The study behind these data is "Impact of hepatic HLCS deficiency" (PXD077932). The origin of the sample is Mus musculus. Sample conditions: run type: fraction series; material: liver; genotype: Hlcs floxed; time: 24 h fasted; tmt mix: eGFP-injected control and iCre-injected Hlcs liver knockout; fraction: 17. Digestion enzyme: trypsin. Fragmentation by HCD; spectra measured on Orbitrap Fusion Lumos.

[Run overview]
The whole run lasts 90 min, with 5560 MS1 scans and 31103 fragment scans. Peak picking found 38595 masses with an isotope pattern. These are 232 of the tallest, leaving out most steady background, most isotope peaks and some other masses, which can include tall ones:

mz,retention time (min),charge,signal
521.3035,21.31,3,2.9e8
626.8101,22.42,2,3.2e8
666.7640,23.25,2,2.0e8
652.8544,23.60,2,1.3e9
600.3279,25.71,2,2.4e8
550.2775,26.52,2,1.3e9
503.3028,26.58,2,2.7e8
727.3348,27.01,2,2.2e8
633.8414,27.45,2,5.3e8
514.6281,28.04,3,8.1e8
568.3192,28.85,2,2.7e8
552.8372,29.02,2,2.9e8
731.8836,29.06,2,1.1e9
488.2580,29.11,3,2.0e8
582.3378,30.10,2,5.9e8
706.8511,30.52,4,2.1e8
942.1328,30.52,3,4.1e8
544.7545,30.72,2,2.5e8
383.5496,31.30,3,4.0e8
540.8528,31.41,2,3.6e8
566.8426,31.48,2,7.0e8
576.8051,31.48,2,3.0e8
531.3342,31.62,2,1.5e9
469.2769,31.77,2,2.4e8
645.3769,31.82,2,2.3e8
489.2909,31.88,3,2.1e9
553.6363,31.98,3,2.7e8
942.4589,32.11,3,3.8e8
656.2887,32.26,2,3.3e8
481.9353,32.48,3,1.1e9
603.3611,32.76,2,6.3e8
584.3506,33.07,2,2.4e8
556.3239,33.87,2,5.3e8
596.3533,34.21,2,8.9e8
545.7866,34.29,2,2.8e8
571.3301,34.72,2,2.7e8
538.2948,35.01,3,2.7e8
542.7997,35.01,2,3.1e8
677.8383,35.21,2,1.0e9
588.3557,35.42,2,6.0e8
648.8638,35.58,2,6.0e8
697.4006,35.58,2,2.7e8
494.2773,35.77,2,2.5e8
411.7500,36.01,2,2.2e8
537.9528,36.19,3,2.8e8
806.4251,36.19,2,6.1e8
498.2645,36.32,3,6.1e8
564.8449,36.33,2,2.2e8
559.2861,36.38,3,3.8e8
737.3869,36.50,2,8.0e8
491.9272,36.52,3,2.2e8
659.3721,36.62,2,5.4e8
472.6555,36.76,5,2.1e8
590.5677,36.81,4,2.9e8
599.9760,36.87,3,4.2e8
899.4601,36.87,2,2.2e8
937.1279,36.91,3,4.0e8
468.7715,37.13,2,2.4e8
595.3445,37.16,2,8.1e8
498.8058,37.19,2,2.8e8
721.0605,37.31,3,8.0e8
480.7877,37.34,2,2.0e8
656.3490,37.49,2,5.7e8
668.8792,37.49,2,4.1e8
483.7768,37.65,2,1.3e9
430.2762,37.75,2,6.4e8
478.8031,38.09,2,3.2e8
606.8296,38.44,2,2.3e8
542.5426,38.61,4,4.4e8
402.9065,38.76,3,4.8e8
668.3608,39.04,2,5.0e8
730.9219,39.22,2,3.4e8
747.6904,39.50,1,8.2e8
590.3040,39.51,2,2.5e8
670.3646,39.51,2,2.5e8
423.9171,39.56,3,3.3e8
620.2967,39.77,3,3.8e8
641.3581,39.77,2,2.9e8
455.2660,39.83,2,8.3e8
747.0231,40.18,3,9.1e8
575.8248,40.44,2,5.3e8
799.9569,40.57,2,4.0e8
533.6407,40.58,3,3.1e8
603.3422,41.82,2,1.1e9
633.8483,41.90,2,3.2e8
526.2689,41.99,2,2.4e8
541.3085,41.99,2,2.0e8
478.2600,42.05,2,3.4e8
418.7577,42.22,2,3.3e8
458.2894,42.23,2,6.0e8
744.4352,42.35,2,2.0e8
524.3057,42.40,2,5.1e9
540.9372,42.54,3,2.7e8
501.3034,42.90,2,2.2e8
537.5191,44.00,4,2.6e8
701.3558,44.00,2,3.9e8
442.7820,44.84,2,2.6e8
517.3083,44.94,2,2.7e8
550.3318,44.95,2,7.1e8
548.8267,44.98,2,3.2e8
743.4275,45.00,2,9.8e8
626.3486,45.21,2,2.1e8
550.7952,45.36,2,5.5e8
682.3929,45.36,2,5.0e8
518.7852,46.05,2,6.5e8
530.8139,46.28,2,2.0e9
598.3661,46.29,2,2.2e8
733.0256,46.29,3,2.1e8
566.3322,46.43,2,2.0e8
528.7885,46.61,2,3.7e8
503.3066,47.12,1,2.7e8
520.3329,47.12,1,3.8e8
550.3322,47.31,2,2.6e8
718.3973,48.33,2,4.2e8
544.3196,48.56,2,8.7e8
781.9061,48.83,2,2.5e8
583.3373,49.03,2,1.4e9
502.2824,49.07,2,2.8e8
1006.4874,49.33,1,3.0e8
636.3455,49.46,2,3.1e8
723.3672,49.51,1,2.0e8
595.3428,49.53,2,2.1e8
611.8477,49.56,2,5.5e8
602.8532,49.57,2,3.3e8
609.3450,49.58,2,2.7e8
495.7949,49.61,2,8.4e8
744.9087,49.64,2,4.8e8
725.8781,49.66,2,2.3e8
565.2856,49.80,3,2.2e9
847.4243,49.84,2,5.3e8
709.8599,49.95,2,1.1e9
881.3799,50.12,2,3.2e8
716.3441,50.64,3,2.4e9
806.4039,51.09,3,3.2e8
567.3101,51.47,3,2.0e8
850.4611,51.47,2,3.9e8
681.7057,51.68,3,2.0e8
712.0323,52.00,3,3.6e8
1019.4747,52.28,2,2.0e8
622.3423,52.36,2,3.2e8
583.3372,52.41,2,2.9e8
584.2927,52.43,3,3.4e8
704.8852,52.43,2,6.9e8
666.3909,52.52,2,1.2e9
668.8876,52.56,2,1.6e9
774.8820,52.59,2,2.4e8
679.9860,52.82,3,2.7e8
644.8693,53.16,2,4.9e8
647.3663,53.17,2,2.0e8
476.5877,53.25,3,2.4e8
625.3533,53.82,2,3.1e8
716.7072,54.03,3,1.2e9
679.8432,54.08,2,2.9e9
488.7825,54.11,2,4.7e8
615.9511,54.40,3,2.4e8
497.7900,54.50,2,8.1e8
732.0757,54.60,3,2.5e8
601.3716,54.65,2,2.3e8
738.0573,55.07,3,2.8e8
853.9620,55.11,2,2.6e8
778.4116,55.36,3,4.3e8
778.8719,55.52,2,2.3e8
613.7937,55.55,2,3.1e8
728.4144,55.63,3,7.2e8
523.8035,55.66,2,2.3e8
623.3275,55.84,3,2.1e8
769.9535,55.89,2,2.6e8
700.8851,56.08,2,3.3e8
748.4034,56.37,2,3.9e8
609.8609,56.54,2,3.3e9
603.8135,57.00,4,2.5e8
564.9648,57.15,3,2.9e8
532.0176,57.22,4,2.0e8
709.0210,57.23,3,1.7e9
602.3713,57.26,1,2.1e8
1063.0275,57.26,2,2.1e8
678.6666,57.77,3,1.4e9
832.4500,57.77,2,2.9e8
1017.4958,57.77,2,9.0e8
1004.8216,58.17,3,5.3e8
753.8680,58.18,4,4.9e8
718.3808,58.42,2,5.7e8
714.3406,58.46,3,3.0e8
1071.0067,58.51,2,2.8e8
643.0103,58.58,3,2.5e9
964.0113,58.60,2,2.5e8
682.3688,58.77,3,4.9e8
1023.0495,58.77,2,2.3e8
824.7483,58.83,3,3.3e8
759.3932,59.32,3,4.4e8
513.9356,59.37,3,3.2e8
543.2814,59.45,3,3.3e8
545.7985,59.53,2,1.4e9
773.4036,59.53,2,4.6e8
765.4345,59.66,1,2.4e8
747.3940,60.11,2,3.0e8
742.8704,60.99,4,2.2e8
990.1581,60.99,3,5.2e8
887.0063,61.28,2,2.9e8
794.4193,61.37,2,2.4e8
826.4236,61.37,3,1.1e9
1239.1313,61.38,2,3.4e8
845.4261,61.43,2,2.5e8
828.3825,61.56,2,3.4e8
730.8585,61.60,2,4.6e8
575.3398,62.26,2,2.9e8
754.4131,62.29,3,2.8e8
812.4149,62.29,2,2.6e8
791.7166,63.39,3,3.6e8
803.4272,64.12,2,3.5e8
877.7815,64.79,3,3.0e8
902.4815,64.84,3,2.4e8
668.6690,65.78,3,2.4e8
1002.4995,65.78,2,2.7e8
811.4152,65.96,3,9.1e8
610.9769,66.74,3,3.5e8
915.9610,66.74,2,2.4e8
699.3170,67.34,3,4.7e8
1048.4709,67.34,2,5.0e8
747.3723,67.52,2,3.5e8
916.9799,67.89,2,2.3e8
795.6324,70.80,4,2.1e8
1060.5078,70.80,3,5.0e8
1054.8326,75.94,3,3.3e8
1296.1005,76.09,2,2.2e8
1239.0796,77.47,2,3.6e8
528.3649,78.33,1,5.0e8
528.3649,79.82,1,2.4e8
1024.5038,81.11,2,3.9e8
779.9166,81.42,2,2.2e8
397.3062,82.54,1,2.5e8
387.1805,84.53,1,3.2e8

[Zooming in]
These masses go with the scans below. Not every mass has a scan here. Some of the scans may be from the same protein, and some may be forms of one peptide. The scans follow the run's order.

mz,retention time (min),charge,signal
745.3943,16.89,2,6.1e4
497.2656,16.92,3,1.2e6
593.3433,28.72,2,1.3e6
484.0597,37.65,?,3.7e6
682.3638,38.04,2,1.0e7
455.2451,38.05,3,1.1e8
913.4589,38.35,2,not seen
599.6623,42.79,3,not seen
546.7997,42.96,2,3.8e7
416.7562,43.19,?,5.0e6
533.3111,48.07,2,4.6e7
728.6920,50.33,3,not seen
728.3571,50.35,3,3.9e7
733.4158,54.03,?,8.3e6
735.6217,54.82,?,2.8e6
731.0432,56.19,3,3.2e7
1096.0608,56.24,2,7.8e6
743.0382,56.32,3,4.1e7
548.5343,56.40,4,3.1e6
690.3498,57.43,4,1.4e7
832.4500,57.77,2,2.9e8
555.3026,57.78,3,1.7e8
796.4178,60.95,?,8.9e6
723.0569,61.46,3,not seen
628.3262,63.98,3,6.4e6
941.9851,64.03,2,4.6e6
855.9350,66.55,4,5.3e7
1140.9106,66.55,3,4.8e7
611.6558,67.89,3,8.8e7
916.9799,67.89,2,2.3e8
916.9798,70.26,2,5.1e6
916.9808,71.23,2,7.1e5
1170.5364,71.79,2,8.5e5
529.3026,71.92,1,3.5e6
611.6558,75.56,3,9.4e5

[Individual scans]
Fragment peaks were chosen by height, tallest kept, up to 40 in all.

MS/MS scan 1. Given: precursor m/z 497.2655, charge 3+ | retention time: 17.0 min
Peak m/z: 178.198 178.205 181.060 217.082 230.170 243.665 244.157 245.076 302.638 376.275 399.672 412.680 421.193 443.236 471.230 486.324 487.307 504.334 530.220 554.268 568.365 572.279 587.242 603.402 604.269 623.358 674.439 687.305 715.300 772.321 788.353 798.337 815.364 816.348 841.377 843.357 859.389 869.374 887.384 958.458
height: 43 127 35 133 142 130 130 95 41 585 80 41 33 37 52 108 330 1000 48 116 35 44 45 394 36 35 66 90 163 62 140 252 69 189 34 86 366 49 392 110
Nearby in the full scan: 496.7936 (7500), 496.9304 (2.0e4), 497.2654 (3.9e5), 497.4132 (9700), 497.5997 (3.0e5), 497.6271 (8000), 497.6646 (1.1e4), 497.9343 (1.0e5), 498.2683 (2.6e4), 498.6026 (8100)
Call: DEERGQTAVQK[TMT6plex] [99%]
Interpreted peaks: a2+ = 217.082 | whole tag = 230.170 | y2-NH3++ = 244.157 | b2+ = 245.076 | y1+ = 376.275 | b7-H2O++ = 399.672 | int RGQT = 443.236 | int ERGQ = 471.230 | y2-H2O+ = 486.324 | y2-NH3+ = 487.307 | y2+ = 504.334 | b4+ = 530.220 | b5+ = 587.242 | y3+ = 603.402 | y9++ = 623.358 | y4+ = 674.439 | a6+ = 687.305 | b6+ = 715.300 | a7+ = 788.353 | b7-H2O+ = 798.337 | b7+ = 816.348 | a8+ = 859.389 | b8-H2O+ = 869.374 | b8+ = 887.384

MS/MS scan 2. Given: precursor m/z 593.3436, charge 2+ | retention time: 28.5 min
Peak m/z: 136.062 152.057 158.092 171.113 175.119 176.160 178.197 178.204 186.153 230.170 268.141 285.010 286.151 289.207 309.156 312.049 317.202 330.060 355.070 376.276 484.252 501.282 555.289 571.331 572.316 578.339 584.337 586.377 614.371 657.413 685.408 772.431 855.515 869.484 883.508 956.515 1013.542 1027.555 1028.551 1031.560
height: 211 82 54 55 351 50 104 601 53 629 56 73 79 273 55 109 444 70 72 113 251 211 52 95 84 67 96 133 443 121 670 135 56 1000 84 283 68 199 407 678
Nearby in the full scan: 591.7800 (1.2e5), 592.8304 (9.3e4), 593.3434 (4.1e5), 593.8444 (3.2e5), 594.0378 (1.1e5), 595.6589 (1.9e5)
Call: [TMT6plex]-SPSLAPTQR [99%]
Interpreted peaks: y1-NH3+ = 158.092 | y1+ = 175.119 | whole tag = 230.170 | y2-NH3+ = 286.151 | a1+ = 289.207 | b1+ = 317.202 | y4-NH3+ = 484.252 | b3+ = 501.282 | y5-NH3+ = 555.289 | y5+ = 572.316 | precursor-H2O++ = 584.337 | a4+ = 586.377 | b4+ = 614.371 | a5+ = 657.413 | b5+ = 685.408 | y7+ = 772.431 | a7+ = 855.515 | y8+ = 869.484 | b7+ = 883.508

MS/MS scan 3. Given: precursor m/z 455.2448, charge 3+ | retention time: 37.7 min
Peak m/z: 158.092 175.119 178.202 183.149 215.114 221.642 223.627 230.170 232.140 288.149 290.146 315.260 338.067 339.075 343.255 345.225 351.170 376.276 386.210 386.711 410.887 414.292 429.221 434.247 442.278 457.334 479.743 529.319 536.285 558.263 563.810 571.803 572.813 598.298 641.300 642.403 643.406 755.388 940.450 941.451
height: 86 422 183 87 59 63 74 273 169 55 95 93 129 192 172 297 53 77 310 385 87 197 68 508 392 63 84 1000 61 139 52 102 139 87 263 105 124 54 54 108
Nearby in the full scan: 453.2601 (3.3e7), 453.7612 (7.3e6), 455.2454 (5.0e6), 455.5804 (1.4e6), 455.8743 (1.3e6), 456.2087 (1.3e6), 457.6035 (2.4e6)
Call: [TMT6plex]-LADLM[Oxidation]ERDR [99%]
Interpreted peaks: y1-NH3+ = 158.092 | y1+ = 175.119 | y3-NH3++ = 215.114 | y3++ = 223.627 | whole tag = 230.170 | y4++ = 288.149 | y2+ = 290.146 | a1+ = 315.260 | b1+ = 343.255 | b2+ = 414.292 | y3-NH3+ = 429.221 | b3+ = 529.319 | y4-NH3+ = 558.263 | b4+ = 642.403

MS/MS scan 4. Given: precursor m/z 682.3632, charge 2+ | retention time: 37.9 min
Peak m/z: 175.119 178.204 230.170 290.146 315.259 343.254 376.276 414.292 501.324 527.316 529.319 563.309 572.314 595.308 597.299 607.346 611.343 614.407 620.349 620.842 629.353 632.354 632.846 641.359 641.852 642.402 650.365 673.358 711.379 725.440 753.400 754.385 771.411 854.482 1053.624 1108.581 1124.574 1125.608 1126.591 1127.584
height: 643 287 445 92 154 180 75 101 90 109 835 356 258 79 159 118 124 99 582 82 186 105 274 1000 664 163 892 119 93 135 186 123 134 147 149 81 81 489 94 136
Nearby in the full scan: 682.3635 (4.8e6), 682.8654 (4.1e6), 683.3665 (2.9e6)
Same neutral mass as scan 3, in a different charge state and at about the same time. Recurring here: that scan's b1+, b2+, b3+, b4+, y1+ and y2+.
Call: [TMT6plex]-LADLM[Oxidation]ERDR [99%]
Interpreted peaks: y1+ = 175.119 | whole tag = 230.170 | y2+ = 290.146 | a1+ = 315.259 | b1+ = 343.254 | b2+ = 414.292 | a3+ = 501.324 | b3+ = 529.319 | b8++ = 595.308 | a4+ = 614.407 | b4+ = 642.402 | precursor-CH4SO++ = 650.365 | precursor-H2O++ = 673.358 | b5-CH4SO+ = 725.440 | y6-CH4SO+ = 771.411 | b6-CH4SO+ = 854.482 | b8-CH4SO+ = 1125.608

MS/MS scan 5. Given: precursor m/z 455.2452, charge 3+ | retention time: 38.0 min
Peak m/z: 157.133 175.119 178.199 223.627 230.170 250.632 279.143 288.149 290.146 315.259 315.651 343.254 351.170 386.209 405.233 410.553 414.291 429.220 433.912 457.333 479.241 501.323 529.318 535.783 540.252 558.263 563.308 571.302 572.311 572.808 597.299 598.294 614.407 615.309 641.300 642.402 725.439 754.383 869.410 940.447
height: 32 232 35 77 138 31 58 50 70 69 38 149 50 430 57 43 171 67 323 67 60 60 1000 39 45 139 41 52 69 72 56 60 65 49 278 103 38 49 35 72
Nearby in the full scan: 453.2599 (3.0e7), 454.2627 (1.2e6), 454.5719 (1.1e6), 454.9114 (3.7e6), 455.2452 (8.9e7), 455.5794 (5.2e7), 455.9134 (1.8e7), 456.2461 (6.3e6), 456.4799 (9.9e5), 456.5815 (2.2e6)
Same precursor as scan 3 and at about the same time. The peaks in common include that scan's b1+, b2+, b3+, b4+, y1+, y2+, y3++ and y4++.
Call: [TMT6plex]-LADLM[Oxidation]ERDR [99%]
Interpreted peaks: y1+ = 175.119 | y3++ = 223.627 | whole tag = 230.170 | y4-H2O++ = 279.143 | y4++ = 288.149 | y2+ = 290.146 | a1+ = 315.259 | b1+ = 343.254 | b2+ = 414.291 | y3-NH3+ = 429.220 | precursor-CH4SO+++ = 433.912 | a3+ = 501.323 | b3+ = 529.318 | y4-NH3+ = 558.263 | a4+ = 614.407 | b4+ = 642.402 | b5-CH4SO+ = 725.439

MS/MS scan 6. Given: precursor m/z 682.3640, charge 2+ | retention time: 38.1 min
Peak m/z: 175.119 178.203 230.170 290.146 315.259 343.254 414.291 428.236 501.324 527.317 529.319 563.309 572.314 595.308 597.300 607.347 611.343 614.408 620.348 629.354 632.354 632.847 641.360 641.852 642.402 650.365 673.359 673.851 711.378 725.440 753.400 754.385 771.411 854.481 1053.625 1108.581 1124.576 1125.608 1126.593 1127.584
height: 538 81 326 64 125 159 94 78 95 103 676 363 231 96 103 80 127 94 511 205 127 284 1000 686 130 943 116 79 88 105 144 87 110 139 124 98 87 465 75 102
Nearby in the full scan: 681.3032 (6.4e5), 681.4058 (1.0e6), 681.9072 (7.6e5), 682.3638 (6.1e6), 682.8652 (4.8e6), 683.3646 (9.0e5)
Same neutral mass as scan 5, at another charge and at about the same time. The peaks in common include scan 5's b1+, b2+, b3+, b4+, y1+ and y2+.
Call: [TMT6plex]-LADLM[Oxidation]ERDR [99%]
Interpreted peaks: y1+ = 175.119 | whole tag = 230.170 | y2+ = 290.146 | a1+ = 315.259 | b1+ = 343.254 | b2+ = 414.291 | y3-H2O+ = 428.236 | a3+ = 501.324 | b3+ = 529.319 | b8++ = 595.308 | a4+ = 614.408 | b4+ = 642.402 | precursor-CH4SO++ = 650.365 | precursor-H2O++ = 673.359 | precursor-NH3++ = 673.851 | b5-CH4SO+ = 725.440 | y6-CH4SO+ = 771.411 | b6-CH4SO+ = 854.481 | b8-CH4SO+ = 1125.608

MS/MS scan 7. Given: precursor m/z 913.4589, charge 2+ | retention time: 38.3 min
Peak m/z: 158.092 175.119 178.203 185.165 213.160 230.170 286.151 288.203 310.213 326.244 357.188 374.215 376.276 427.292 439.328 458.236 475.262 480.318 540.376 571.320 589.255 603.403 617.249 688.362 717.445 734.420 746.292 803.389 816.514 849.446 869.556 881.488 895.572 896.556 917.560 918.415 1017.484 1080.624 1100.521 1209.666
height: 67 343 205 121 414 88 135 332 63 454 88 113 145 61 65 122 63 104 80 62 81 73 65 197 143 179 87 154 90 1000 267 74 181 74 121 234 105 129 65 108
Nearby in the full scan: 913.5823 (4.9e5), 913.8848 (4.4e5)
Call: VYC[Carbamidomethyl]GHEYTVNNLK[TMT6plex] [90%]
Interpreted peaks: whole tag = 230.170 | y1+ = 376.276 | a5+ = 589.255 | y3+ = 603.403 | b5+ = 617.249 | y4+ = 717.445 | b6+ = 746.292 | y5+ = 816.514 | y6+ = 917.560 | y7+ = 1080.624 | y8+ = 1209.666

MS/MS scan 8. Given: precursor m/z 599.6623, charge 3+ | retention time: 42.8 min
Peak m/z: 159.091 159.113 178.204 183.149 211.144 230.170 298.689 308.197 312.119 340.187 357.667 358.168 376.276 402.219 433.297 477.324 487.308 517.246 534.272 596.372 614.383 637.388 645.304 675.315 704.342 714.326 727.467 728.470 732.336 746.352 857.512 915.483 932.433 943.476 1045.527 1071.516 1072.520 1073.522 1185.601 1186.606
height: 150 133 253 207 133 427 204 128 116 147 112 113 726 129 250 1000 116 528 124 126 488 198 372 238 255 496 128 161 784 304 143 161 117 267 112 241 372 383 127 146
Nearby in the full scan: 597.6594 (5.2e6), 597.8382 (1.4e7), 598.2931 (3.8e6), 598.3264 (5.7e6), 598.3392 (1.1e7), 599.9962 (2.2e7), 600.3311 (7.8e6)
Call: none found

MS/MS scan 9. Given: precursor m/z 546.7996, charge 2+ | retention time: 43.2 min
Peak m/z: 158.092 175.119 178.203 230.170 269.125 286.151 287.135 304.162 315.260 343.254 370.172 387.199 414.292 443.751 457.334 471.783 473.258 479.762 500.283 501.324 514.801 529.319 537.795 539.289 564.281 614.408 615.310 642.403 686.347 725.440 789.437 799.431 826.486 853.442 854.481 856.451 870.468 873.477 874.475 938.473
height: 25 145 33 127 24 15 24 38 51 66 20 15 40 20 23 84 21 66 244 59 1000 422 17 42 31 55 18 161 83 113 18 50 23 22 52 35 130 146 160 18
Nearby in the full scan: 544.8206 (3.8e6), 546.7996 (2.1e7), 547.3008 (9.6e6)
Relative to scan 4, the neutral mass is about 271.13 Da lighter. The peaks in common include that scan's b1+, b2+, b3+, b4+ and y1+.
Call: [TMT6plex]-LADLM[Oxidation]ER [99%]
Interpreted peaks: y1-NH3+ = 158.092 | y1+ = 175.119 | whole tag = 230.170 | y2-H2O+ = 286.151 | y2-NH3+ = 287.135 | y2+ = 304.162 | a1+ = 315.260 | b1+ = 343.254 | y3-CH4SO+ = 387.199 | b2+ = 414.292 | y4-CH4SO+ = 500.283 | a3+ = 501.324 | precursor-CH4SO++ = 514.801 | b3+ = 529.319 | precursor-H2O++ = 537.795 | y4+ = 564.281 | a4+ = 614.408 | y5-CH4SO+ = 615.310 | b4+ = 642.403 | y6-CH4SO+ = 686.347 | b5-CH4SO+ = 725.440 | b5+ = 789.437 | b6-CH4SO+ = 854.481

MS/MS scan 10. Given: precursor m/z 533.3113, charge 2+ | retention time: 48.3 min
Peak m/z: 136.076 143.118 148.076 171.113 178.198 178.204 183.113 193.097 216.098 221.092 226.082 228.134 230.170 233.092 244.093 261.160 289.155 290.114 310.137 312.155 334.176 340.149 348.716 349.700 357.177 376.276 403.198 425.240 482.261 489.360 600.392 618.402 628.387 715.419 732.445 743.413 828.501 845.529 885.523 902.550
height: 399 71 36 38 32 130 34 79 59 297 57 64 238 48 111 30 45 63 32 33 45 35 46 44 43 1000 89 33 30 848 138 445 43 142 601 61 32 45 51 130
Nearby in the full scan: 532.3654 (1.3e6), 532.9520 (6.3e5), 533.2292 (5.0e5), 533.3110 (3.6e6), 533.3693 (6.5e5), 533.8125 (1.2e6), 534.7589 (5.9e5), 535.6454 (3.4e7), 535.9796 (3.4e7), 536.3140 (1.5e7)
Call: YGLNELK[TMT6plex] [99%]
Interpreted peaks: immonium Y = 136.076 | int GL-CO = 143.118 | int GL = 171.113 | a2+ = 193.097 | int NE-CO = 216.098 | b2+ = 221.092 | int NE-H2O = 226.082 | int LN = 228.134 | whole tag = 230.170 | int NE = 244.093 | b3+ = 334.176 | int LNE = 357.177 | y1+ = 376.276 | y2+ = 489.360 | y3-H2O+ = 600.392 | y3+ = 618.402 | y4-NH3+ = 715.419 | y4+ = 732.445 | y5-NH3+ = 828.501 | y5+ = 845.529 | y6-NH3+ = 885.523 | y6+ = 902.550

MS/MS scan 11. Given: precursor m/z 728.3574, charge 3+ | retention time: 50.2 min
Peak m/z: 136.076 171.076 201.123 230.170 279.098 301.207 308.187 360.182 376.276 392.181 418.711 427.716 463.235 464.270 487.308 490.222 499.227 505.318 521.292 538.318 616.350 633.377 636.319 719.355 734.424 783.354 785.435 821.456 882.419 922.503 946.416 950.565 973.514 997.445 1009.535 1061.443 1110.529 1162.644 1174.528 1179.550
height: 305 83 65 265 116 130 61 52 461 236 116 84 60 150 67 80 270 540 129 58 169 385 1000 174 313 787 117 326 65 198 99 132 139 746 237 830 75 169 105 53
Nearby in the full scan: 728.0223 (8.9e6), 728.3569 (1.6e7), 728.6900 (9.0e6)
Call: [TMT6plex]-AYGDM[Oxidation]YDLSTSTQEK[TMT6plex] [99%]
Interpreted peaks: immonium Y = 136.076 | int LS = 201.123 | whole tag = 230.170 | int YD = 279.098 | b1+ = 301.207 | y3-H2O++ = 308.187 | y1+ = 376.276 | int YDL = 392.181 | b2+ = 464.270 | y2-H2O+ = 487.308 | y2+ = 505.318 | b3+ = 521.292 | y3-NH3+ = 616.350 | y3+ = 633.377 | b4+ = 636.319 | b5-CH4SO+ = 719.355 | y4+ = 734.424 | b5+ = 783.354 | y5+ = 821.456 | b6-CH4SO+ = 882.419 | y6+ = 922.503 | b6+ = 946.416 | b7-CH4SO+ = 997.445 | y7+ = 1009.535 | b7+ = 1061.443 | b8-CH4SO+ = 1110.529 | b8+ = 1174.528

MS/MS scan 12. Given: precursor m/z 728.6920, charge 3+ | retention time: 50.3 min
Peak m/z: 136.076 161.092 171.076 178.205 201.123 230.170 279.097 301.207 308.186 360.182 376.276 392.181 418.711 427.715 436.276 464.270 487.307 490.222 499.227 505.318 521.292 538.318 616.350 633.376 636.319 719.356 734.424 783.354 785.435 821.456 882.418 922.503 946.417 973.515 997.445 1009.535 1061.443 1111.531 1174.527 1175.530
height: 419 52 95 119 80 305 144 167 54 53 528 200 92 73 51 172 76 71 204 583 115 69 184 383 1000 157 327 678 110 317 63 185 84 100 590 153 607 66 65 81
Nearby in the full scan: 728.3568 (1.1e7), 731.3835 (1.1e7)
Call: [TMT6plex]-AYGDM[Oxidation]YDLSTSTQEK[TMT6plex] selected as M+1 [99%]
Interpreted peaks: immonium Y = 136.076 | int LS = 201.123 | whole tag = 230.170 | int YD = 279.097 | b1+ = 301.207 | y3-H2O++ = 308.186 | y1+ = 376.276 | int YDL = 392.181 | a2+ = 436.276 | b2+ = 464.270 | y2-H2O+ = 487.307 | y2+ = 505.318 | b3+ = 521.292 | y3-NH3+ = 616.350 | y3+ = 633.376 | b4+ = 636.319 | b5-CH4SO+ = 719.356 | y4+ = 734.424 | b5+ = 783.354 | y5+ = 821.456 | b6-CH4SO+ = 882.418 | y6+ = 922.503 | b6+ = 946.417 | b7-CH4SO+ = 997.445 | y7+ = 1009.535 | b7+ = 1061.443 | b8+ = 1174.527 | b8+ isotope = 1175.530

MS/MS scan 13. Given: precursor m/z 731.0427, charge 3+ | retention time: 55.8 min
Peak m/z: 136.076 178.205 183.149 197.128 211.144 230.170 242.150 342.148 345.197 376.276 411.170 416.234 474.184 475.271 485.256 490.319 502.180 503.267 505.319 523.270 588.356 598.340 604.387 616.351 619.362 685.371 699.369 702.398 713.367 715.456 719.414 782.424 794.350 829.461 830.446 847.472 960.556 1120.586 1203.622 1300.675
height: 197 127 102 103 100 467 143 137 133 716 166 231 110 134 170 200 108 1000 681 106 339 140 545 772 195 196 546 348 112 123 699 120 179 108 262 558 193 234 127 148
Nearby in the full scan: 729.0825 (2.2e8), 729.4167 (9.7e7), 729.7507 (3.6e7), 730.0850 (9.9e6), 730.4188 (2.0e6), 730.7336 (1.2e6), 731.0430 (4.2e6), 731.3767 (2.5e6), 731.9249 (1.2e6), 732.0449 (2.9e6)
Call: [TMT6plex]-DASINPPM[Oxidation]C[Carbamidomethyl]LQDVEK[TMT6plex] [99%]
Interpreted peaks: whole tag = 230.170 | int LQ = 242.150 | int PPM[Oxidation] = 342.148 | b1+ = 345.197 | y1+ = 376.276 | b2+ = 416.234 | a3+ = 475.271 | b3-H2O+ = 485.256 | int PPM[Oxidation]C[Carbamidomethyl] = 502.180 | b3+ = 503.267 | y2+ = 505.319 | a4+ = 588.356 | b4-H2O+ = 598.340 | y3+ = 604.387 | b4+ = 616.351 | b5-NH3+ = 713.367 | y4+ = 719.414 | y5-H2O+ = 829.461 | y5-NH3+ = 830.446 | y5+ = 847.472 | y6+ = 960.556 | y7+ = 1120.586 | y8-CH4SO+ = 1203.622 | y9-CH4SO+ = 1300.675

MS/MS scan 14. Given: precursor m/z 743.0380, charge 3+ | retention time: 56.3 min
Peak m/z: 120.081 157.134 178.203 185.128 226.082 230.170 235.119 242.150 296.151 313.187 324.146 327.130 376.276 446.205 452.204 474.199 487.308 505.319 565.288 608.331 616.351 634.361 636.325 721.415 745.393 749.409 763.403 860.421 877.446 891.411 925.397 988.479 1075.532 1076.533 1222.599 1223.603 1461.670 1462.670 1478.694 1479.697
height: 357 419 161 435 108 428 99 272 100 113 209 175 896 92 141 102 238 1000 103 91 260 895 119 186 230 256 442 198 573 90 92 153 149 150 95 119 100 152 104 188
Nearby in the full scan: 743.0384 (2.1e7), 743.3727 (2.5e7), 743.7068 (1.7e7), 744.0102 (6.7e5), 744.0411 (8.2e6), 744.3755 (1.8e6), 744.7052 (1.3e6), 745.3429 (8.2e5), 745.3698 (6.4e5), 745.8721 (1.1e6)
Call: LALQWHPDNFQNEEEK[TMT6plex] [99%]
Interpreted peaks: immonium F = 120.081 | a2+ = 157.134 | b2+ = 185.128 | whole tag = 230.170 | int HP = 235.119 | int LQ = 242.150 | int WH-CO = 296.151 | int ALQ = 313.187 | int WH = 324.146 | int PDN = 327.130 | y1+ = 376.276 | int QWH = 452.204 | int PDNF = 474.199 | y2-H2O+ = 487.308 | y2+ = 505.319 | int LQWH = 565.288 | y3-H2O+ = 616.351 | y3+ = 634.361 | a6+ = 721.415 | y4-H2O+ = 745.393 | b6+ = 749.409 | y4+ = 763.403 | y5-NH3+ = 860.421 | y5+ = 877.446 | y6-NH3+ = 988.479 | b9+ = 1075.532 | b9+ isotope = 1076.533 | b10+ = 1222.599 | b10+ isotope = 1223.603 | y10-NH3+ = 1461.670 | y10-NH3+ isotope = 1462.670 | y10+ = 1478.694

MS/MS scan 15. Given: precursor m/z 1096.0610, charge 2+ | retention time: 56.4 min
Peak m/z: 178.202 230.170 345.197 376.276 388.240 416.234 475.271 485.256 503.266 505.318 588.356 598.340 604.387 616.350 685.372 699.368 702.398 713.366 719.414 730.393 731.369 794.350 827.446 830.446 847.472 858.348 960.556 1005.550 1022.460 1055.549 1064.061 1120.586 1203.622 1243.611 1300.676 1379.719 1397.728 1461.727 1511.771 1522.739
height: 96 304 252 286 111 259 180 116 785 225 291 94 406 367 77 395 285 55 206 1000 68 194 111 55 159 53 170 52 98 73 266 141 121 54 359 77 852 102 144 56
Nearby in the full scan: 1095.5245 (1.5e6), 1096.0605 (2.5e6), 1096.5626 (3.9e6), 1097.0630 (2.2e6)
The same neutral mass as scan 13, at another charge. Recurring here: that scan's b4+, y1+, y2+, y3+, y4+, y5+, y6+ and y7+.
Call: [TMT6plex]-DASINPPM[Oxidation]C[Carbamidomethyl]LQDVEK[TMT6plex] [99%]
Interpreted peaks: whole tag = 230.170 | b1+ = 345.197 | y1+ = 376.276 | a2+ = 388.240 | b2+ = 416.234 | a3+ = 475.271 | b3-H2O+ = 485.256 | b3+ = 503.266 | y2+ = 505.318 | a4+ = 588.356 | b4-H2O+ = 598.340 | y3+ = 604.387 | b4+ = 616.350 | y10-CH4SO++ = 699.368 | a5+ = 702.398 | b5-NH3+ = 713.366 | y4+ = 719.414 | b5+ = 730.393 | y10++ = 731.369 | b6+ = 827.446 | y5-NH3+ = 830.446 | y5+ = 847.472 | y6+ = 960.556 | precursor-CH4SO++ = 1064.061 | y7+ = 1120.586 | y8-CH4SO+ = 1203.622 | y9-CH4SO+ = 1300.676 | y10-CH4SO+ = 1397.728 | y10+ = 1461.727 | y11-CH4SO+ = 1511.771

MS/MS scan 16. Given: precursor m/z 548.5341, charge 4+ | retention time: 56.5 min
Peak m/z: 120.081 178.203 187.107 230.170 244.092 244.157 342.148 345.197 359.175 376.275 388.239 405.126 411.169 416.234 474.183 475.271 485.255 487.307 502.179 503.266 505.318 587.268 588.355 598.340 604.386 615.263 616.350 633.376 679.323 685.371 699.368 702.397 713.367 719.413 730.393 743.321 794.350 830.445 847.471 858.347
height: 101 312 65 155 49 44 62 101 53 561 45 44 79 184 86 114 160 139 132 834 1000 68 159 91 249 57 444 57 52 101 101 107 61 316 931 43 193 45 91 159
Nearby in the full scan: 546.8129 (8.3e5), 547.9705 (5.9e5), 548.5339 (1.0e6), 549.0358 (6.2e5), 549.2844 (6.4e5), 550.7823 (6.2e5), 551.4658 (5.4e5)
Same neutral mass as scan 15, at another charge and at about the same time. Recurring here: that scan's b3+, b4+, b5+, y1+, y2+, y3+, y4+ and y5+.
Call: [TMT6plex]-DASINPPM[Oxidation]C[Carbamidomethyl]LQDVEK[TMT6plex] [99%]
Interpreted peaks: whole tag = 230.170 | int QD = 244.092 | y2-H2O++ = 244.157 | int PPM[Oxidation] = 342.148 | b1+ = 345.197 | y1+ = 376.275 | a2+ = 388.239 | int PM[Oxidation]C[Carbamidomethyl] = 405.126 | b2+ = 416.234 | a3+ = 475.271 | b3-H2O+ = 485.255 | y2-H2O+ = 487.307 | int PPM[Oxidation]C[Carbamidomethyl] = 502.179 | b3+ = 503.266 | y2+ = 505.318 | a4+ = 588.355 | b4-H2O+ = 598.340 | y3+ = 604.386 | int PPM[Oxidation]C[Carbamidomethyl]L = 615.263 | b4+ = 616.350 | a5+ = 702.397 | b5-NH3+ = 713.367 | y4+ = 719.413 | b5+ = 730.393 | int PPM[Oxidation]C[Carbamidomethyl]LQ = 743.321 | y5-NH3+ = 830.445 | y5+ = 847.471

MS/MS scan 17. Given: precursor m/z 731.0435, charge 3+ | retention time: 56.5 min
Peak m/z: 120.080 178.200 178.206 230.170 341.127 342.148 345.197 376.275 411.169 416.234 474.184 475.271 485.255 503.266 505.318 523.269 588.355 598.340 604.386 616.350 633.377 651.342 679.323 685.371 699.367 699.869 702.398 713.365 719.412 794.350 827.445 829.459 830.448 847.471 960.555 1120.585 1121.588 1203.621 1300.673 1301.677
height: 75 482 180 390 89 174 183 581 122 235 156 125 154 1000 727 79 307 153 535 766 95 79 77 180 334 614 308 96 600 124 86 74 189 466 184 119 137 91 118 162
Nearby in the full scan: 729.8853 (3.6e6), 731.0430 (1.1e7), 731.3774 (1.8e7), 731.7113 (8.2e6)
The same neutral mass as scan 15, in a different charge state and at about the same time. Shared peaks include scan 15's b6+, y1+, y2+, y3+, y4+, y5+, y6+ and y7+.
Call: [TMT6plex]-DASINPPM[Oxidation]C[Carbamidomethyl]LQDVEK[TMT6plex] [99%]
Interpreted peaks: whole tag = 230.170 | int PPM[Oxidation] = 342.148 | b1+ = 345.197 | y1+ = 376.275 | b2+ = 416.234 | a3+ = 475.271 | b3-H2O+ = 485.255 | b3+ = 503.266 | y2+ = 505.318 | a4+ = 588.355 | b4-H2O+ = 598.340 | y3+ = 604.386 | b4+ = 616.350 | b5-NH3+ = 713.365 | y4+ = 719.412 | b6+ = 827.445 | y5-H2O+ = 829.459 | y5-NH3+ = 830.448 | y5+ = 847.471 | y6+ = 960.555 | y7+ = 1120.585 | y7+ isotope = 1121.588 | y8-CH4SO+ = 1203.621 | y9-CH4SO+ = 1300.673 | y9-CH4SO+ isotope = 1301.677

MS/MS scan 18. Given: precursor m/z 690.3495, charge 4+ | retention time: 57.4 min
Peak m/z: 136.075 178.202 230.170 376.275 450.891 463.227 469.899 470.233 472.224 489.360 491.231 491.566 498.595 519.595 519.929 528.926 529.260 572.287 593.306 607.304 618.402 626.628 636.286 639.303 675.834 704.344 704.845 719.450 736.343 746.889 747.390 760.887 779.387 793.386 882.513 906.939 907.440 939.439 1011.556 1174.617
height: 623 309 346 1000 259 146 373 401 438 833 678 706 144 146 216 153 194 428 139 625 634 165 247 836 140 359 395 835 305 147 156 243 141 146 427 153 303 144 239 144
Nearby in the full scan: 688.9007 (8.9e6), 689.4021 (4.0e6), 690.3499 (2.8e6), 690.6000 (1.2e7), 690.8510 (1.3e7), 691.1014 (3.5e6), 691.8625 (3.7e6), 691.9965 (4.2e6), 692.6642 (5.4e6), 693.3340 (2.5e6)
Call: [TMT6plex]-M[Oxidation]SGN[Deamidated]GRELGEHGLYEYTELK[TMT6plex] [95%]
Interpreted peaks: immonium Y = 136.075 | whole tag = 230.170 | y1+ = 376.275 | b11+++ = 472.224 | y2+ = 489.360 | b12+++ = 491.231 | b12+++ isotope = 491.566 | b13+++ = 528.926 | b13+++ isotope = 529.260 | b4-CH4SO+ = 572.287 | y3+ = 618.402 | b4+ = 636.286 | b10++ = 639.303 | y4+ = 719.450 | b12++ = 736.343 | y5+ = 882.513 | y6+ = 1011.556 | y7+ = 1174.617

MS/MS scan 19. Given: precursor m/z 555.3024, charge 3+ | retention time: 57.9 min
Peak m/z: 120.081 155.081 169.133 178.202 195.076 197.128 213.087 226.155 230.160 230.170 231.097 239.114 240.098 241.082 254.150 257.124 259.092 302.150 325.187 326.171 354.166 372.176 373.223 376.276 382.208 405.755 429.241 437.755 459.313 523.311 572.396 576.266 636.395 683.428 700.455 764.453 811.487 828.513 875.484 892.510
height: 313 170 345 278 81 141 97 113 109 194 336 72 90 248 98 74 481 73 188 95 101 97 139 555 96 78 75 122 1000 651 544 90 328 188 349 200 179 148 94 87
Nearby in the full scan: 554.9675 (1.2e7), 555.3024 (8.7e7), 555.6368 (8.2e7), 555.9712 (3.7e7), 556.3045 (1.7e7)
Call: EEIFGPVQQIM[Oxidation]K[TMT6plex] [99%]
Interpreted peaks: immonium F = 120.081 | int GP = 155.081 | int PV-CO = 169.133 | int PV = 197.128 | whole tag = 230.170 | a2+ = 231.097 | b2-H2O+ = 241.082 | int GPV = 254.150 | int QQ = 257.124 | b2+ = 259.092 | int FGP = 302.150 | int PVQ = 325.187 | b3-H2O+ = 354.166 | b3+ = 372.176 | y1+ = 376.276 | int GPVQ = 382.208 | y2-CH4SO+ = 459.313 | y2+ = 523.311 | y3-CH4SO+ = 572.396 | b5+ = 576.266 | y3+ = 636.395 | y4-CH4SO+ = 700.455 | y4+ = 764.453 | y5-CH4SO+ = 828.513 | y5-NH3+ = 875.484 | y5+ = 892.510

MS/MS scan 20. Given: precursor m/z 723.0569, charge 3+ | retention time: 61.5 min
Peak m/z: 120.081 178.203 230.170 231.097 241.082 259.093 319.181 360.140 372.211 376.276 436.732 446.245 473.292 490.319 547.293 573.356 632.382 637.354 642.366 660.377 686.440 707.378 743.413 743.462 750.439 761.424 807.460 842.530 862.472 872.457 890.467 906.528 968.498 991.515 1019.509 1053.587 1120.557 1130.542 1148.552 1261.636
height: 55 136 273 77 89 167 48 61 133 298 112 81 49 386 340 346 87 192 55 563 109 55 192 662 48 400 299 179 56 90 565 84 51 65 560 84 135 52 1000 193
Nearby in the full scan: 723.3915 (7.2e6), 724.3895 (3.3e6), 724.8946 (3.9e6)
Call: [TMT6plex]-SETITEEELVGLM[Oxidation]NK[TMT6plex] [99%]
Interpreted peaks: whole tag = 230.170 | int ET = 231.097 | int EE-H2O = 241.082 | int EE = 259.093 | y3++ = 319.181 | int TEE = 360.140 | y1+ = 376.276 | b2+ = 446.245 | y2-NH3+ = 473.292 | y2+ = 490.319 | b3+ = 547.293 | y3-CH4SO+ = 573.356 | a4+ = 632.382 | y3+ = 637.354 | b4-H2O+ = 642.366 | b4+ = 660.377 | y4-CH4SO+ = 686.440 | b5-H2O+ = 743.413 | y5-CH4SO+ = 743.462 | y4+ = 750.439 | b5+ = 761.424 | y5+ = 807.460 | y6-CH4SO+ = 842.530 | a6+ = 862.472 | b6-H2O+ = 872.457 | b6+ = 890.467 | y6+ = 906.528 | a7+ = 991.515 | b7+ = 1019.509 | a8+ = 1120.557 | b8-H2O+ = 1130.542 | b8+ = 1148.552 | b9+ = 1261.636

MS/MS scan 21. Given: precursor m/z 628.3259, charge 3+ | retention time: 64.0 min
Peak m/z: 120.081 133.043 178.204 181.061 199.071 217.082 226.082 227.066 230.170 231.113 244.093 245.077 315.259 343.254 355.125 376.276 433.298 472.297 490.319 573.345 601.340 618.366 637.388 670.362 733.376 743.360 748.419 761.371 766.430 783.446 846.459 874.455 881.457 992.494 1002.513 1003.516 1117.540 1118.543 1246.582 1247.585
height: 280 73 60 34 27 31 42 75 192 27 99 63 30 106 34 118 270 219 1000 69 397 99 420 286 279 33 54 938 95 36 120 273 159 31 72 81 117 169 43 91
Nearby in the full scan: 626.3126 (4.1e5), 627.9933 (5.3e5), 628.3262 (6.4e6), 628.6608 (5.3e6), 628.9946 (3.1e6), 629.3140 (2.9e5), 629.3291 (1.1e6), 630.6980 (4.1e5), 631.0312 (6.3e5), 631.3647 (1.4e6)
Call: [TMT6plex]-LEEC[Carbamidomethyl]IQDEFGGK[TMT6plex] [99%]
Interpreted peaks: immonium F = 120.081 | immonium C(cam) = 133.043 | int DE-CO = 217.082 | int DE-H2O = 227.066 | whole tag = 230.170 | int QD = 244.093 | int DE = 245.077 | a1+ = 315.259 | b1+ = 343.254 | y1+ = 376.276 | y2+ = 433.298 | b2+ = 472.297 | y3+ = 490.319 | a3+ = 573.345 | b3+ = 601.340 | y4+ = 637.388 | a4+ = 733.376 | b4-H2O+ = 743.360 | y5-H2O+ = 748.419 | b4+ = 761.371 | y5+ = 766.430 | a5+ = 846.459 | b5+ = 874.455 | y6+ = 881.457 | y7-NH3+ = 992.494 | b6+ = 1002.513 | b6+ isotope = 1003.516 | b7+ = 1117.540 | b8+ = 1246.582

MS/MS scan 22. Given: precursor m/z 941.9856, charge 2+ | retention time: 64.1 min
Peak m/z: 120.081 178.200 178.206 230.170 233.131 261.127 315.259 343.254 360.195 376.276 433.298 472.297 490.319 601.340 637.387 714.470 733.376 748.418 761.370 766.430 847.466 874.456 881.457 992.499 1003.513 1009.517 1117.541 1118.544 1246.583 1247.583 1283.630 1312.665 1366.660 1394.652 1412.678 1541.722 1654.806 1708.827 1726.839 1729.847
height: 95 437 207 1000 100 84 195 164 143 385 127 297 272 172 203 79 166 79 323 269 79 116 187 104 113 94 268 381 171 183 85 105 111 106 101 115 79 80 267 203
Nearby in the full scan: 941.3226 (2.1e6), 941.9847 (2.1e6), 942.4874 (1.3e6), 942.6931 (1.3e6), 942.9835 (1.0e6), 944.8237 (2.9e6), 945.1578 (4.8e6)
Same neutral mass as scan 21, at another charge and at about the same time. Recurring here: that scan's b7+, b8+, y1+, y2+, y3+, y4+, y5+ and y6+.
Call: [TMT6plex]-LEEC[Carbamidomethyl]IQDEFGGK[TMT6plex] [99%]
Interpreted peaks: immonium F = 120.081 | whole tag = 230.170 | a1+ = 315.259 | b1+ = 343.254 | y1+ = 376.276 | y2+ = 433.298 | b2+ = 472.297 | y3+ = 490.319 | b3+ = 601.340 | y4+ = 637.387 | a4+ = 733.376 | y5-H2O+ = 748.418 | b4+ = 761.370 | y5+ = 766.430 | b5+ = 874.456 | y6+ = 881.457 | y7+ = 1009.517 | b7+ = 1117.541 | b8+ = 1246.583 | b8+ isotope = 1247.583 | y10-NH3+ = 1394.652

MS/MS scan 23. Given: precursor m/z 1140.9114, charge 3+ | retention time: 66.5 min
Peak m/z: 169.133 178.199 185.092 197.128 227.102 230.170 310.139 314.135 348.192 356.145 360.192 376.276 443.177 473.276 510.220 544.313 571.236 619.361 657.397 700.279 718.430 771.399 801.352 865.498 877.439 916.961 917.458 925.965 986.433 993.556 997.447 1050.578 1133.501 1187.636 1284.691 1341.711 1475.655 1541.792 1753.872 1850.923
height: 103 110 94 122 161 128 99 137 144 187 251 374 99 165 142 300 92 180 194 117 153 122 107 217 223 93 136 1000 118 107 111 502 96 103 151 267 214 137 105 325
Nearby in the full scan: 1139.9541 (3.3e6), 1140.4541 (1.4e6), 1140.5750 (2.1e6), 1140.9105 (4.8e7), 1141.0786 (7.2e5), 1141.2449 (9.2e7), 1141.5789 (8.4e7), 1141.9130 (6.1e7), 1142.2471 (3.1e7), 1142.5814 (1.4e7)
Call: SPEEGAETPVYLALLPPDAEGPHGQFVQDK[TMT6plex] [99%]
Interpreted peaks: int PV-CO = 169.133 | b2+ = 185.092 | int PV = 197.128 | int PE = 227.102 | whole tag = 230.170 | int PPD = 310.139 | b3+ = 314.135 | int YLA = 348.192 | int PEE = 356.145 | int PVY = 360.192 | y1+ = 376.276 | b4+ = 443.177 | int PVYL = 473.276 | int PPDAE = 510.220 | int PVYLA = 544.313 | b6+ = 571.236 | y3+ = 619.361 | int PVYLAL = 657.397 | b7+ = 700.279 | y4+ = 718.430 | y12++ = 771.399 | y5+ = 865.498 | y14++ = 877.439 | y15-H2O++ = 916.961 | y15-NH3++ = 917.458 | y15++ = 925.965 | y6+ = 993.556 | b10+ = 997.447 | y7+ = 1050.578 | y8+ = 1187.636 | y9+ = 1284.691 | y10+ = 1341.711 | y12+ = 1541.792 | y14+ = 1753.872 | y15+ = 1850.923

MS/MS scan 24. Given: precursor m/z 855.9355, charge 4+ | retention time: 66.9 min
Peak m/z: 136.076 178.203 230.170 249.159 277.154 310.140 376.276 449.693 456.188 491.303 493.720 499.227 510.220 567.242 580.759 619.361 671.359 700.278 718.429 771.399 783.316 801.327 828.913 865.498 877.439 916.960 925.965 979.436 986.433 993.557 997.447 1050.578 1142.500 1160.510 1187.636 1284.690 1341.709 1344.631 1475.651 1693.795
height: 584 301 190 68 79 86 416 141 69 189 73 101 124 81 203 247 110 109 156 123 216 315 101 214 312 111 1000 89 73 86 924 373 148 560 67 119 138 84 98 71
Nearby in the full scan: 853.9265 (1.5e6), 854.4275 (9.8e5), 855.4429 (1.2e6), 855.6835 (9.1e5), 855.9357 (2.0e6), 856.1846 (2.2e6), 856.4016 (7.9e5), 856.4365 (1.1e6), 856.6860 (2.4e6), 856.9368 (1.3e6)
The same neutral mass as scan 23, in a different charge state and at about the same time. The peaks in common include that scan's y6+, y7+, y8+, y9+, y10+, y12++, y14++ and y15++.
Call: SPEEGAETPVYLALLPPDAEGPHGQFVQDK[TMT6plex] [95%] or PSEEGAETPVYLALLPPDAEGPHGQFVQDK[TMT6plex] [5%]
The peaks leave doubt about the order of one residue pair.
Interpreted peaks (first sequence): immonium Y = 136.076 | whole tag = 230.170 | int YL-CO = 249.159 | int YL = 277.154 | int PPD = 310.140 | y1+ = 376.276 | y2+ = 491.303 | int PPDAE = 510.220 | int PPDAEG = 567.242 | y3+ = 619.361 | y10++ = 671.359 | b7+ = 700.278 | y4+ = 718.429 | y12++ = 771.399 | b8-H2O+ = 783.316 | b8+ = 801.327 | y13++ = 828.913 | y5+ = 865.498 | y14++ = 877.439 | y15-H2O++ = 916.960 | y15++ = 925.965 | b10-H2O+ = 979.436 | y6+ = 993.557 | b10+ = 997.447 | y7+ = 1050.578 | b11-H2O+ = 1142.500 | b11+ = 1160.510 | y8+ = 1187.636 | y9+ = 1284.690 | y10+ = 1341.709 | b13+ = 1344.631

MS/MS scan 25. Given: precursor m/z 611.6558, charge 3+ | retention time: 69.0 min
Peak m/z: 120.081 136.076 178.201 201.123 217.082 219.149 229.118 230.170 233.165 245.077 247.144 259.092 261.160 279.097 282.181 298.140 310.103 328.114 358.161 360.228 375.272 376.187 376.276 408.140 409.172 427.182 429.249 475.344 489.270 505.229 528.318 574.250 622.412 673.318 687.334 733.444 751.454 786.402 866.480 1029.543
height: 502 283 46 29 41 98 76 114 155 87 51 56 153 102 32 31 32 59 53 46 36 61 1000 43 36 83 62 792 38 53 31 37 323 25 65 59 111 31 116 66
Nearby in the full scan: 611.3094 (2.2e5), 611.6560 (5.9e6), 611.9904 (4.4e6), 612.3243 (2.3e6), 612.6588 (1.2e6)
Call: IFVEESVYDEFVK[TMT6plex] [99%]
Interpreted peaks: immonium F = 120.081 | immonium Y = 136.076 | int VE-CO = 201.123 | int ES = 217.082 | int FV-CO = 219.149 | int VE = 229.118 | whole tag = 230.170 | a2+ = 233.165 | int DE = 245.077 | int FV = 247.144 | int EE = 259.092 | b2+ = 261.160 | int YD = 279.097 | int VEE = 358.161 | b3+ = 360.228 | int FVE = 376.187 | y1+ = 376.276 | int YDE = 408.140 | y2+ = 475.344 | b4+ = 489.270 | int FVEE = 505.229 | y3+ = 622.412 | b6-H2O+ = 687.334 | y4-H2O+ = 733.444 | y4+ = 751.454 | b7-H2O+ = 786.402 | y5+ = 866.480 | y6+ = 1029.543

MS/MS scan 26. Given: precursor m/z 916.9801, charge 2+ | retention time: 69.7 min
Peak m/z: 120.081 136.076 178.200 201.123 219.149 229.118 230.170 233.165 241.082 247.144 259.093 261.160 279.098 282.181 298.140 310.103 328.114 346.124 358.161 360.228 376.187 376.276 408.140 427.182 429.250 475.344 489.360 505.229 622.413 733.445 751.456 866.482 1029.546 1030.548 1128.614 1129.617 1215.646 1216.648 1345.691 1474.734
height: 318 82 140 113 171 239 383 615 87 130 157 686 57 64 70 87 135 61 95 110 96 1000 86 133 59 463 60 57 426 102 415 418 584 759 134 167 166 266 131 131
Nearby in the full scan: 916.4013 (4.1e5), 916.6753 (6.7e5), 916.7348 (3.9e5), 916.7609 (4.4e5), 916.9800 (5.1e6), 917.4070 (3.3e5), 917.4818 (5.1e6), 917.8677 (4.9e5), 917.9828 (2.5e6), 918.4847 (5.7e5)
The same neutral mass as scan 25, in a different charge state. Shared peaks include scan 25's b2+, b3+, y1+, y2+, y3+, y4+, y5+ and y6+.
Call: IFVEESVYDEFVK[TMT6plex] [99%]
Interpreted peaks: immonium F = 120.081 | immonium Y = 136.076 | int VE-CO = 201.123 | int FV-CO = 219.149 | int VE = 229.118 | whole tag = 230.170 | a2+ = 233.165 | int EE-H2O = 241.082 | int FV = 247.144 | int EE = 259.093 | b2+ = 261.160 | int YD = 279.098 | int EES-H2O = 328.114 | int EES = 346.124 | int VEE = 358.161 | b3+ = 360.228 | int FVE = 376.187 | y1+ = 376.276 | int YDE = 408.140 | y2+ = 475.344 | int FVEE = 505.229 | y3+ = 622.413 | y4-H2O+ = 733.445 | y4+ = 751.456 | y5+ = 866.482 | y6+ = 1029.546 | y7+ = 1128.614 | y7+ isotope = 1129.617 | y8+ = 1215.646

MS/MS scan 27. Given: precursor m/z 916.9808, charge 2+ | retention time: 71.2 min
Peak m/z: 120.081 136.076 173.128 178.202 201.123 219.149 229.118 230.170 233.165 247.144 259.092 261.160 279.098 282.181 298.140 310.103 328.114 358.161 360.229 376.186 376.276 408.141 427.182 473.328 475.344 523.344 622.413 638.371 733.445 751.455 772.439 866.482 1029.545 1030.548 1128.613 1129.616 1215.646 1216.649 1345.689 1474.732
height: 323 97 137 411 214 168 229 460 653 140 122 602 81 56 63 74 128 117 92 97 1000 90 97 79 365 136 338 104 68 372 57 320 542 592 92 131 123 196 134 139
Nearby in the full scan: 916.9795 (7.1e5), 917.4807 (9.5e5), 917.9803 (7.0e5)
Same precursor as scan 26, but 2 min later. Recurring here: scan 26's y1+, y2+, y3+, y4+, y5+, y6+, y7+ and y8+.
Call: IFVEESVYDEFVK[TMT6plex] [99%]
Interpreted peaks: immonium F = 120.081 | immonium Y = 136.076 | int VE-CO = 201.123 | int FV-CO = 219.149 | int VE = 229.118 | whole tag = 230.170 | a2+ = 233.165 | int FV = 247.144 | int EE = 259.092 | b2+ = 261.160 | int YD = 279.098 | int VEE = 358.161 | b3+ = 360.229 | int FVE = 376.186 | y1+ = 376.276 | int YDE = 408.141 | y2+ = 475.344 | y3+ = 622.413 | y4-H2O+ = 733.445 | y4+ = 751.455 | y5+ = 866.482 | y6+ = 1029.545 | y6+ isotope = 1030.548 | y7+ = 1128.613 | y8+ = 1215.646

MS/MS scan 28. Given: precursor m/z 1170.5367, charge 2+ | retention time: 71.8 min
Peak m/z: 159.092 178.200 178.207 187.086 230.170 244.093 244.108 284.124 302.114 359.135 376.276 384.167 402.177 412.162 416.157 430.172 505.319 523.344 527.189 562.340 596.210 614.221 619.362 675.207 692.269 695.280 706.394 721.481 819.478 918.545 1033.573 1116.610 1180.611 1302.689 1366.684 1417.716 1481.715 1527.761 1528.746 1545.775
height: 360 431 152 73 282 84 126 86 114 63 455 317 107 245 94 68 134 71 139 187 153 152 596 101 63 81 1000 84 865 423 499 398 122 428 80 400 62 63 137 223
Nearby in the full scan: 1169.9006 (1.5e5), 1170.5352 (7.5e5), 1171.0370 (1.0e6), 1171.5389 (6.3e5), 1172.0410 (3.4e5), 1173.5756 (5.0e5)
Call: EGGWDSVQDWM[Oxidation]DVLSGGEK[TMT6plex] [99%]
Interpreted peaks: immonium W = 159.092 | whole tag = 230.170 | b3+ = 244.093 | int GW = 244.108 | int WD = 302.114 | int GWD = 359.135 | y1+ = 376.276 | a4+ = 402.177 | b4-H2O+ = 412.162 | int GGWD = 416.157 | b4+ = 430.172 | y2+ = 505.319 | b5-H2O+ = 527.189 | y3+ = 562.340 | b6-H2O+ = 614.221 | y4+ = 619.362 | y5+ = 706.394 | y6+ = 819.478 | y7+ = 918.545 | y8+ = 1033.573 | y9-CH4SO+ = 1116.610 | y9+ = 1180.611 | y10-CH4SO+ = 1302.689 | y10+ = 1366.684 | y11-CH4SO+ = 1417.716 | y11+ = 1481.715 | y12-CH4SO+ = 1545.775

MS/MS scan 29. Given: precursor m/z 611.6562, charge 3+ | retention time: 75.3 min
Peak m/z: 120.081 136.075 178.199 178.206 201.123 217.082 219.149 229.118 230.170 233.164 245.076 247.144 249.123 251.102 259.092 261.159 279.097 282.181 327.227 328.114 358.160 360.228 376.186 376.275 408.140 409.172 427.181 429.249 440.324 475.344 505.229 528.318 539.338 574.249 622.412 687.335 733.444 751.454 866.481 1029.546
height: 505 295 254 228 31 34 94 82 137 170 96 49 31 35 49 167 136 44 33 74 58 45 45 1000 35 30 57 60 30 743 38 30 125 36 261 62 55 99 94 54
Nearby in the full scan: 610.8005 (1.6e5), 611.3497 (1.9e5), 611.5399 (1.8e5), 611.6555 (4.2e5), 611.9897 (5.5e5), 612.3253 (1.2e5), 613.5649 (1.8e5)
The same neutral mass as scan 27, at another charge, but 4 min later. Recurring here: scan 27's b2+, b3+, y1+, y2+, y3+, y4+, y5+ and y6+.
Call: IFVEESVYDEFVK[TMT6plex] [99%]
Interpreted peaks: immonium F = 120.081 | immonium Y = 136.075 | int VE-CO = 201.123 | int ES = 217.082 | int FV-CO = 219.149 | int VE = 229.118 | whole tag = 230.170 | a2+ = 233.164 | int DE = 245.076 | int FV = 247.144 | int YD-CO = 251.102 | int EE = 259.092 | b2+ = 261.159 | int YD = 279.097 | int VEE = 358.160 | b3+ = 360.228 | int FVE = 376.186 | y1+ = 376.275 | int YDE = 408.140 | y2+ = 475.344 | int FVEE = 505.229 | y3+ = 622.412 | b6-H2O+ = 687.335 | y4-H2O+ = 733.444 | y4+ = 751.454 | y5+ = 866.481 | y6+ = 1029.546

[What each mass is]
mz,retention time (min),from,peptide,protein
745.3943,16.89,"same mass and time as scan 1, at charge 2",DEERGQTAVQK[TMT6plex],Cbr1
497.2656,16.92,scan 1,DEERGQTAVQK[TMT6plex],Cbr1
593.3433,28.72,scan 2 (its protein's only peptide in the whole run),[TMT6plex]-SPSLAPTQR,Tns2 (rests on one peptide)
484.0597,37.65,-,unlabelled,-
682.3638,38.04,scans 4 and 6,[TMT6plex]-LADLM[Oxidation]ERDR,Aldh1a1 (or a close relative)
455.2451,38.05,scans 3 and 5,[TMT6plex]-LADLM[Oxidation]ERDR,Aldh1a1 (or a close relative)
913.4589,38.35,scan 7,VYC[Carbamidomethyl]GHEYTVNNLK[TMT6plex],Hagh
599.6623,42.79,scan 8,unlabelled,-
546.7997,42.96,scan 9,[TMT6plex]-LADLM[Oxidation]ER,Aldh1a1 (or a close relative)
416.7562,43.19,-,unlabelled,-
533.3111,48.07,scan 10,YGLNELK[TMT6plex],Abcd3
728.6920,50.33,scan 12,[TMT6plex]-AYGDM[Oxidation]YDLSTSTQEK[TMT6plex] selected as M+1,Rmdn2
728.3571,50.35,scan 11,[TMT6plex]-AYGDM[Oxidation]YDLSTSTQEK[TMT6plex],Rmdn2
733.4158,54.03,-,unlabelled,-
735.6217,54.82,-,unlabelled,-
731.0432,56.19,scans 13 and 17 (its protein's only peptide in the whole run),[TMT6plex]-DASINPPM[Oxidation]C[Carbamidomethyl]LQDVEK[TMT6plex],Ces3b (rests on one peptide)
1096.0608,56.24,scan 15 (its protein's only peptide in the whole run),[TMT6plex]-DASINPPM[Oxidation]C[Carbamidomethyl]LQDVEK[TMT6plex],Ces3b (rests on one peptide)
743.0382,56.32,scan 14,LALQWHPDNFQNEEEK[TMT6plex],Dnajc3
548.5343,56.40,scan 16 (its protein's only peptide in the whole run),[TMT6plex]-DASINPPM[Oxidation]C[Carbamidomethyl]LQDVEK[TMT6plex],Ces3b (rests on one peptide)
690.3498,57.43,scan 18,[TMT6plex]-M[Oxidation]SGN[Deamidated]GRELGEHGLYEYTELK[TMT6plex],Aldh1a1 (or a close relative)
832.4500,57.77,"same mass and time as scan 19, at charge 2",EEIFGPVQQIM[Oxidation]K[TMT6plex],Aldh1a1 (or a close relative)
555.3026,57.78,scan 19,EEIFGPVQQIM[Oxidation]K[TMT6plex],Aldh1a1 (or a close relative)
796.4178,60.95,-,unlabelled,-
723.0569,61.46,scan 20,[TMT6plex]-SETITEEELVGLM[Oxidation]NK[TMT6plex],Cbr1
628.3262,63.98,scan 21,[TMT6plex]-LEEC[Carbamidomethyl]IQDEFGGK[TMT6plex],Rmdn2
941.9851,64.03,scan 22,[TMT6plex]-LEEC[Carbamidomethyl]IQDEFGGK[TMT6plex],Rmdn2
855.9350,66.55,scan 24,SPEEGAETPVYLALLPPDAEGPHGQFVQDK[TMT6plex],Cbr1
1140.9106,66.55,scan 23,SPEEGAETPVYLALLPPDAEGPHGQFVQDK[TMT6plex],Cbr1
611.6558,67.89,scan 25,IFVEESVYDEFVK[TMT6plex],Aldh1a1
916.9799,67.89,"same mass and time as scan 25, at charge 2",IFVEESVYDEFVK[TMT6plex],Aldh1a1
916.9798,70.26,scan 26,IFVEESVYDEFVK[TMT6plex],Aldh1a1
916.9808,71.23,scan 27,IFVEESVYDEFVK[TMT6plex],Aldh1a1
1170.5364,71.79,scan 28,EGGWDSVQDWM[Oxidation]DVLSGGEK[TMT6plex],Abcd3
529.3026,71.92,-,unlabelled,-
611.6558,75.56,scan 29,IFVEESVYDEFVK[TMT6plex],Aldh1a1

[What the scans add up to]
- Scans 1, 20, 23 and 24: 3 peptides of Carbonyl reductase [NADPH] 1 (Cbr1, P48758). These scans cover residues 39-49, 160-174 and 243-272 of its 277 residues.
- Scans 3, 4, 5, 6, 9, 18, 19, 25, 26, 27 and 29: 5 peptides of Aldehyde dehydrogenase 1A1 (Aldh1a1, P24549). These scans cover residues 92-100, 309-321, 399-410 and 471-490 of its 501 residues. 4 of the peptides could also come from a close relative.
- Scans 10 and 28: 2 peptides of ATP-binding cassette sub-family D member 3 (Abcd3, P55096). These scans cover residues 145-151 and 558-576 of its 659 residues.
- Scans 11, 12, 21 and 22: 2 peptides of Regulator of microtubule dynamics protein 2 (Rmdn2, Q8BSE0). These scans cover residues 103-114 and 223-237 of its 410 residues.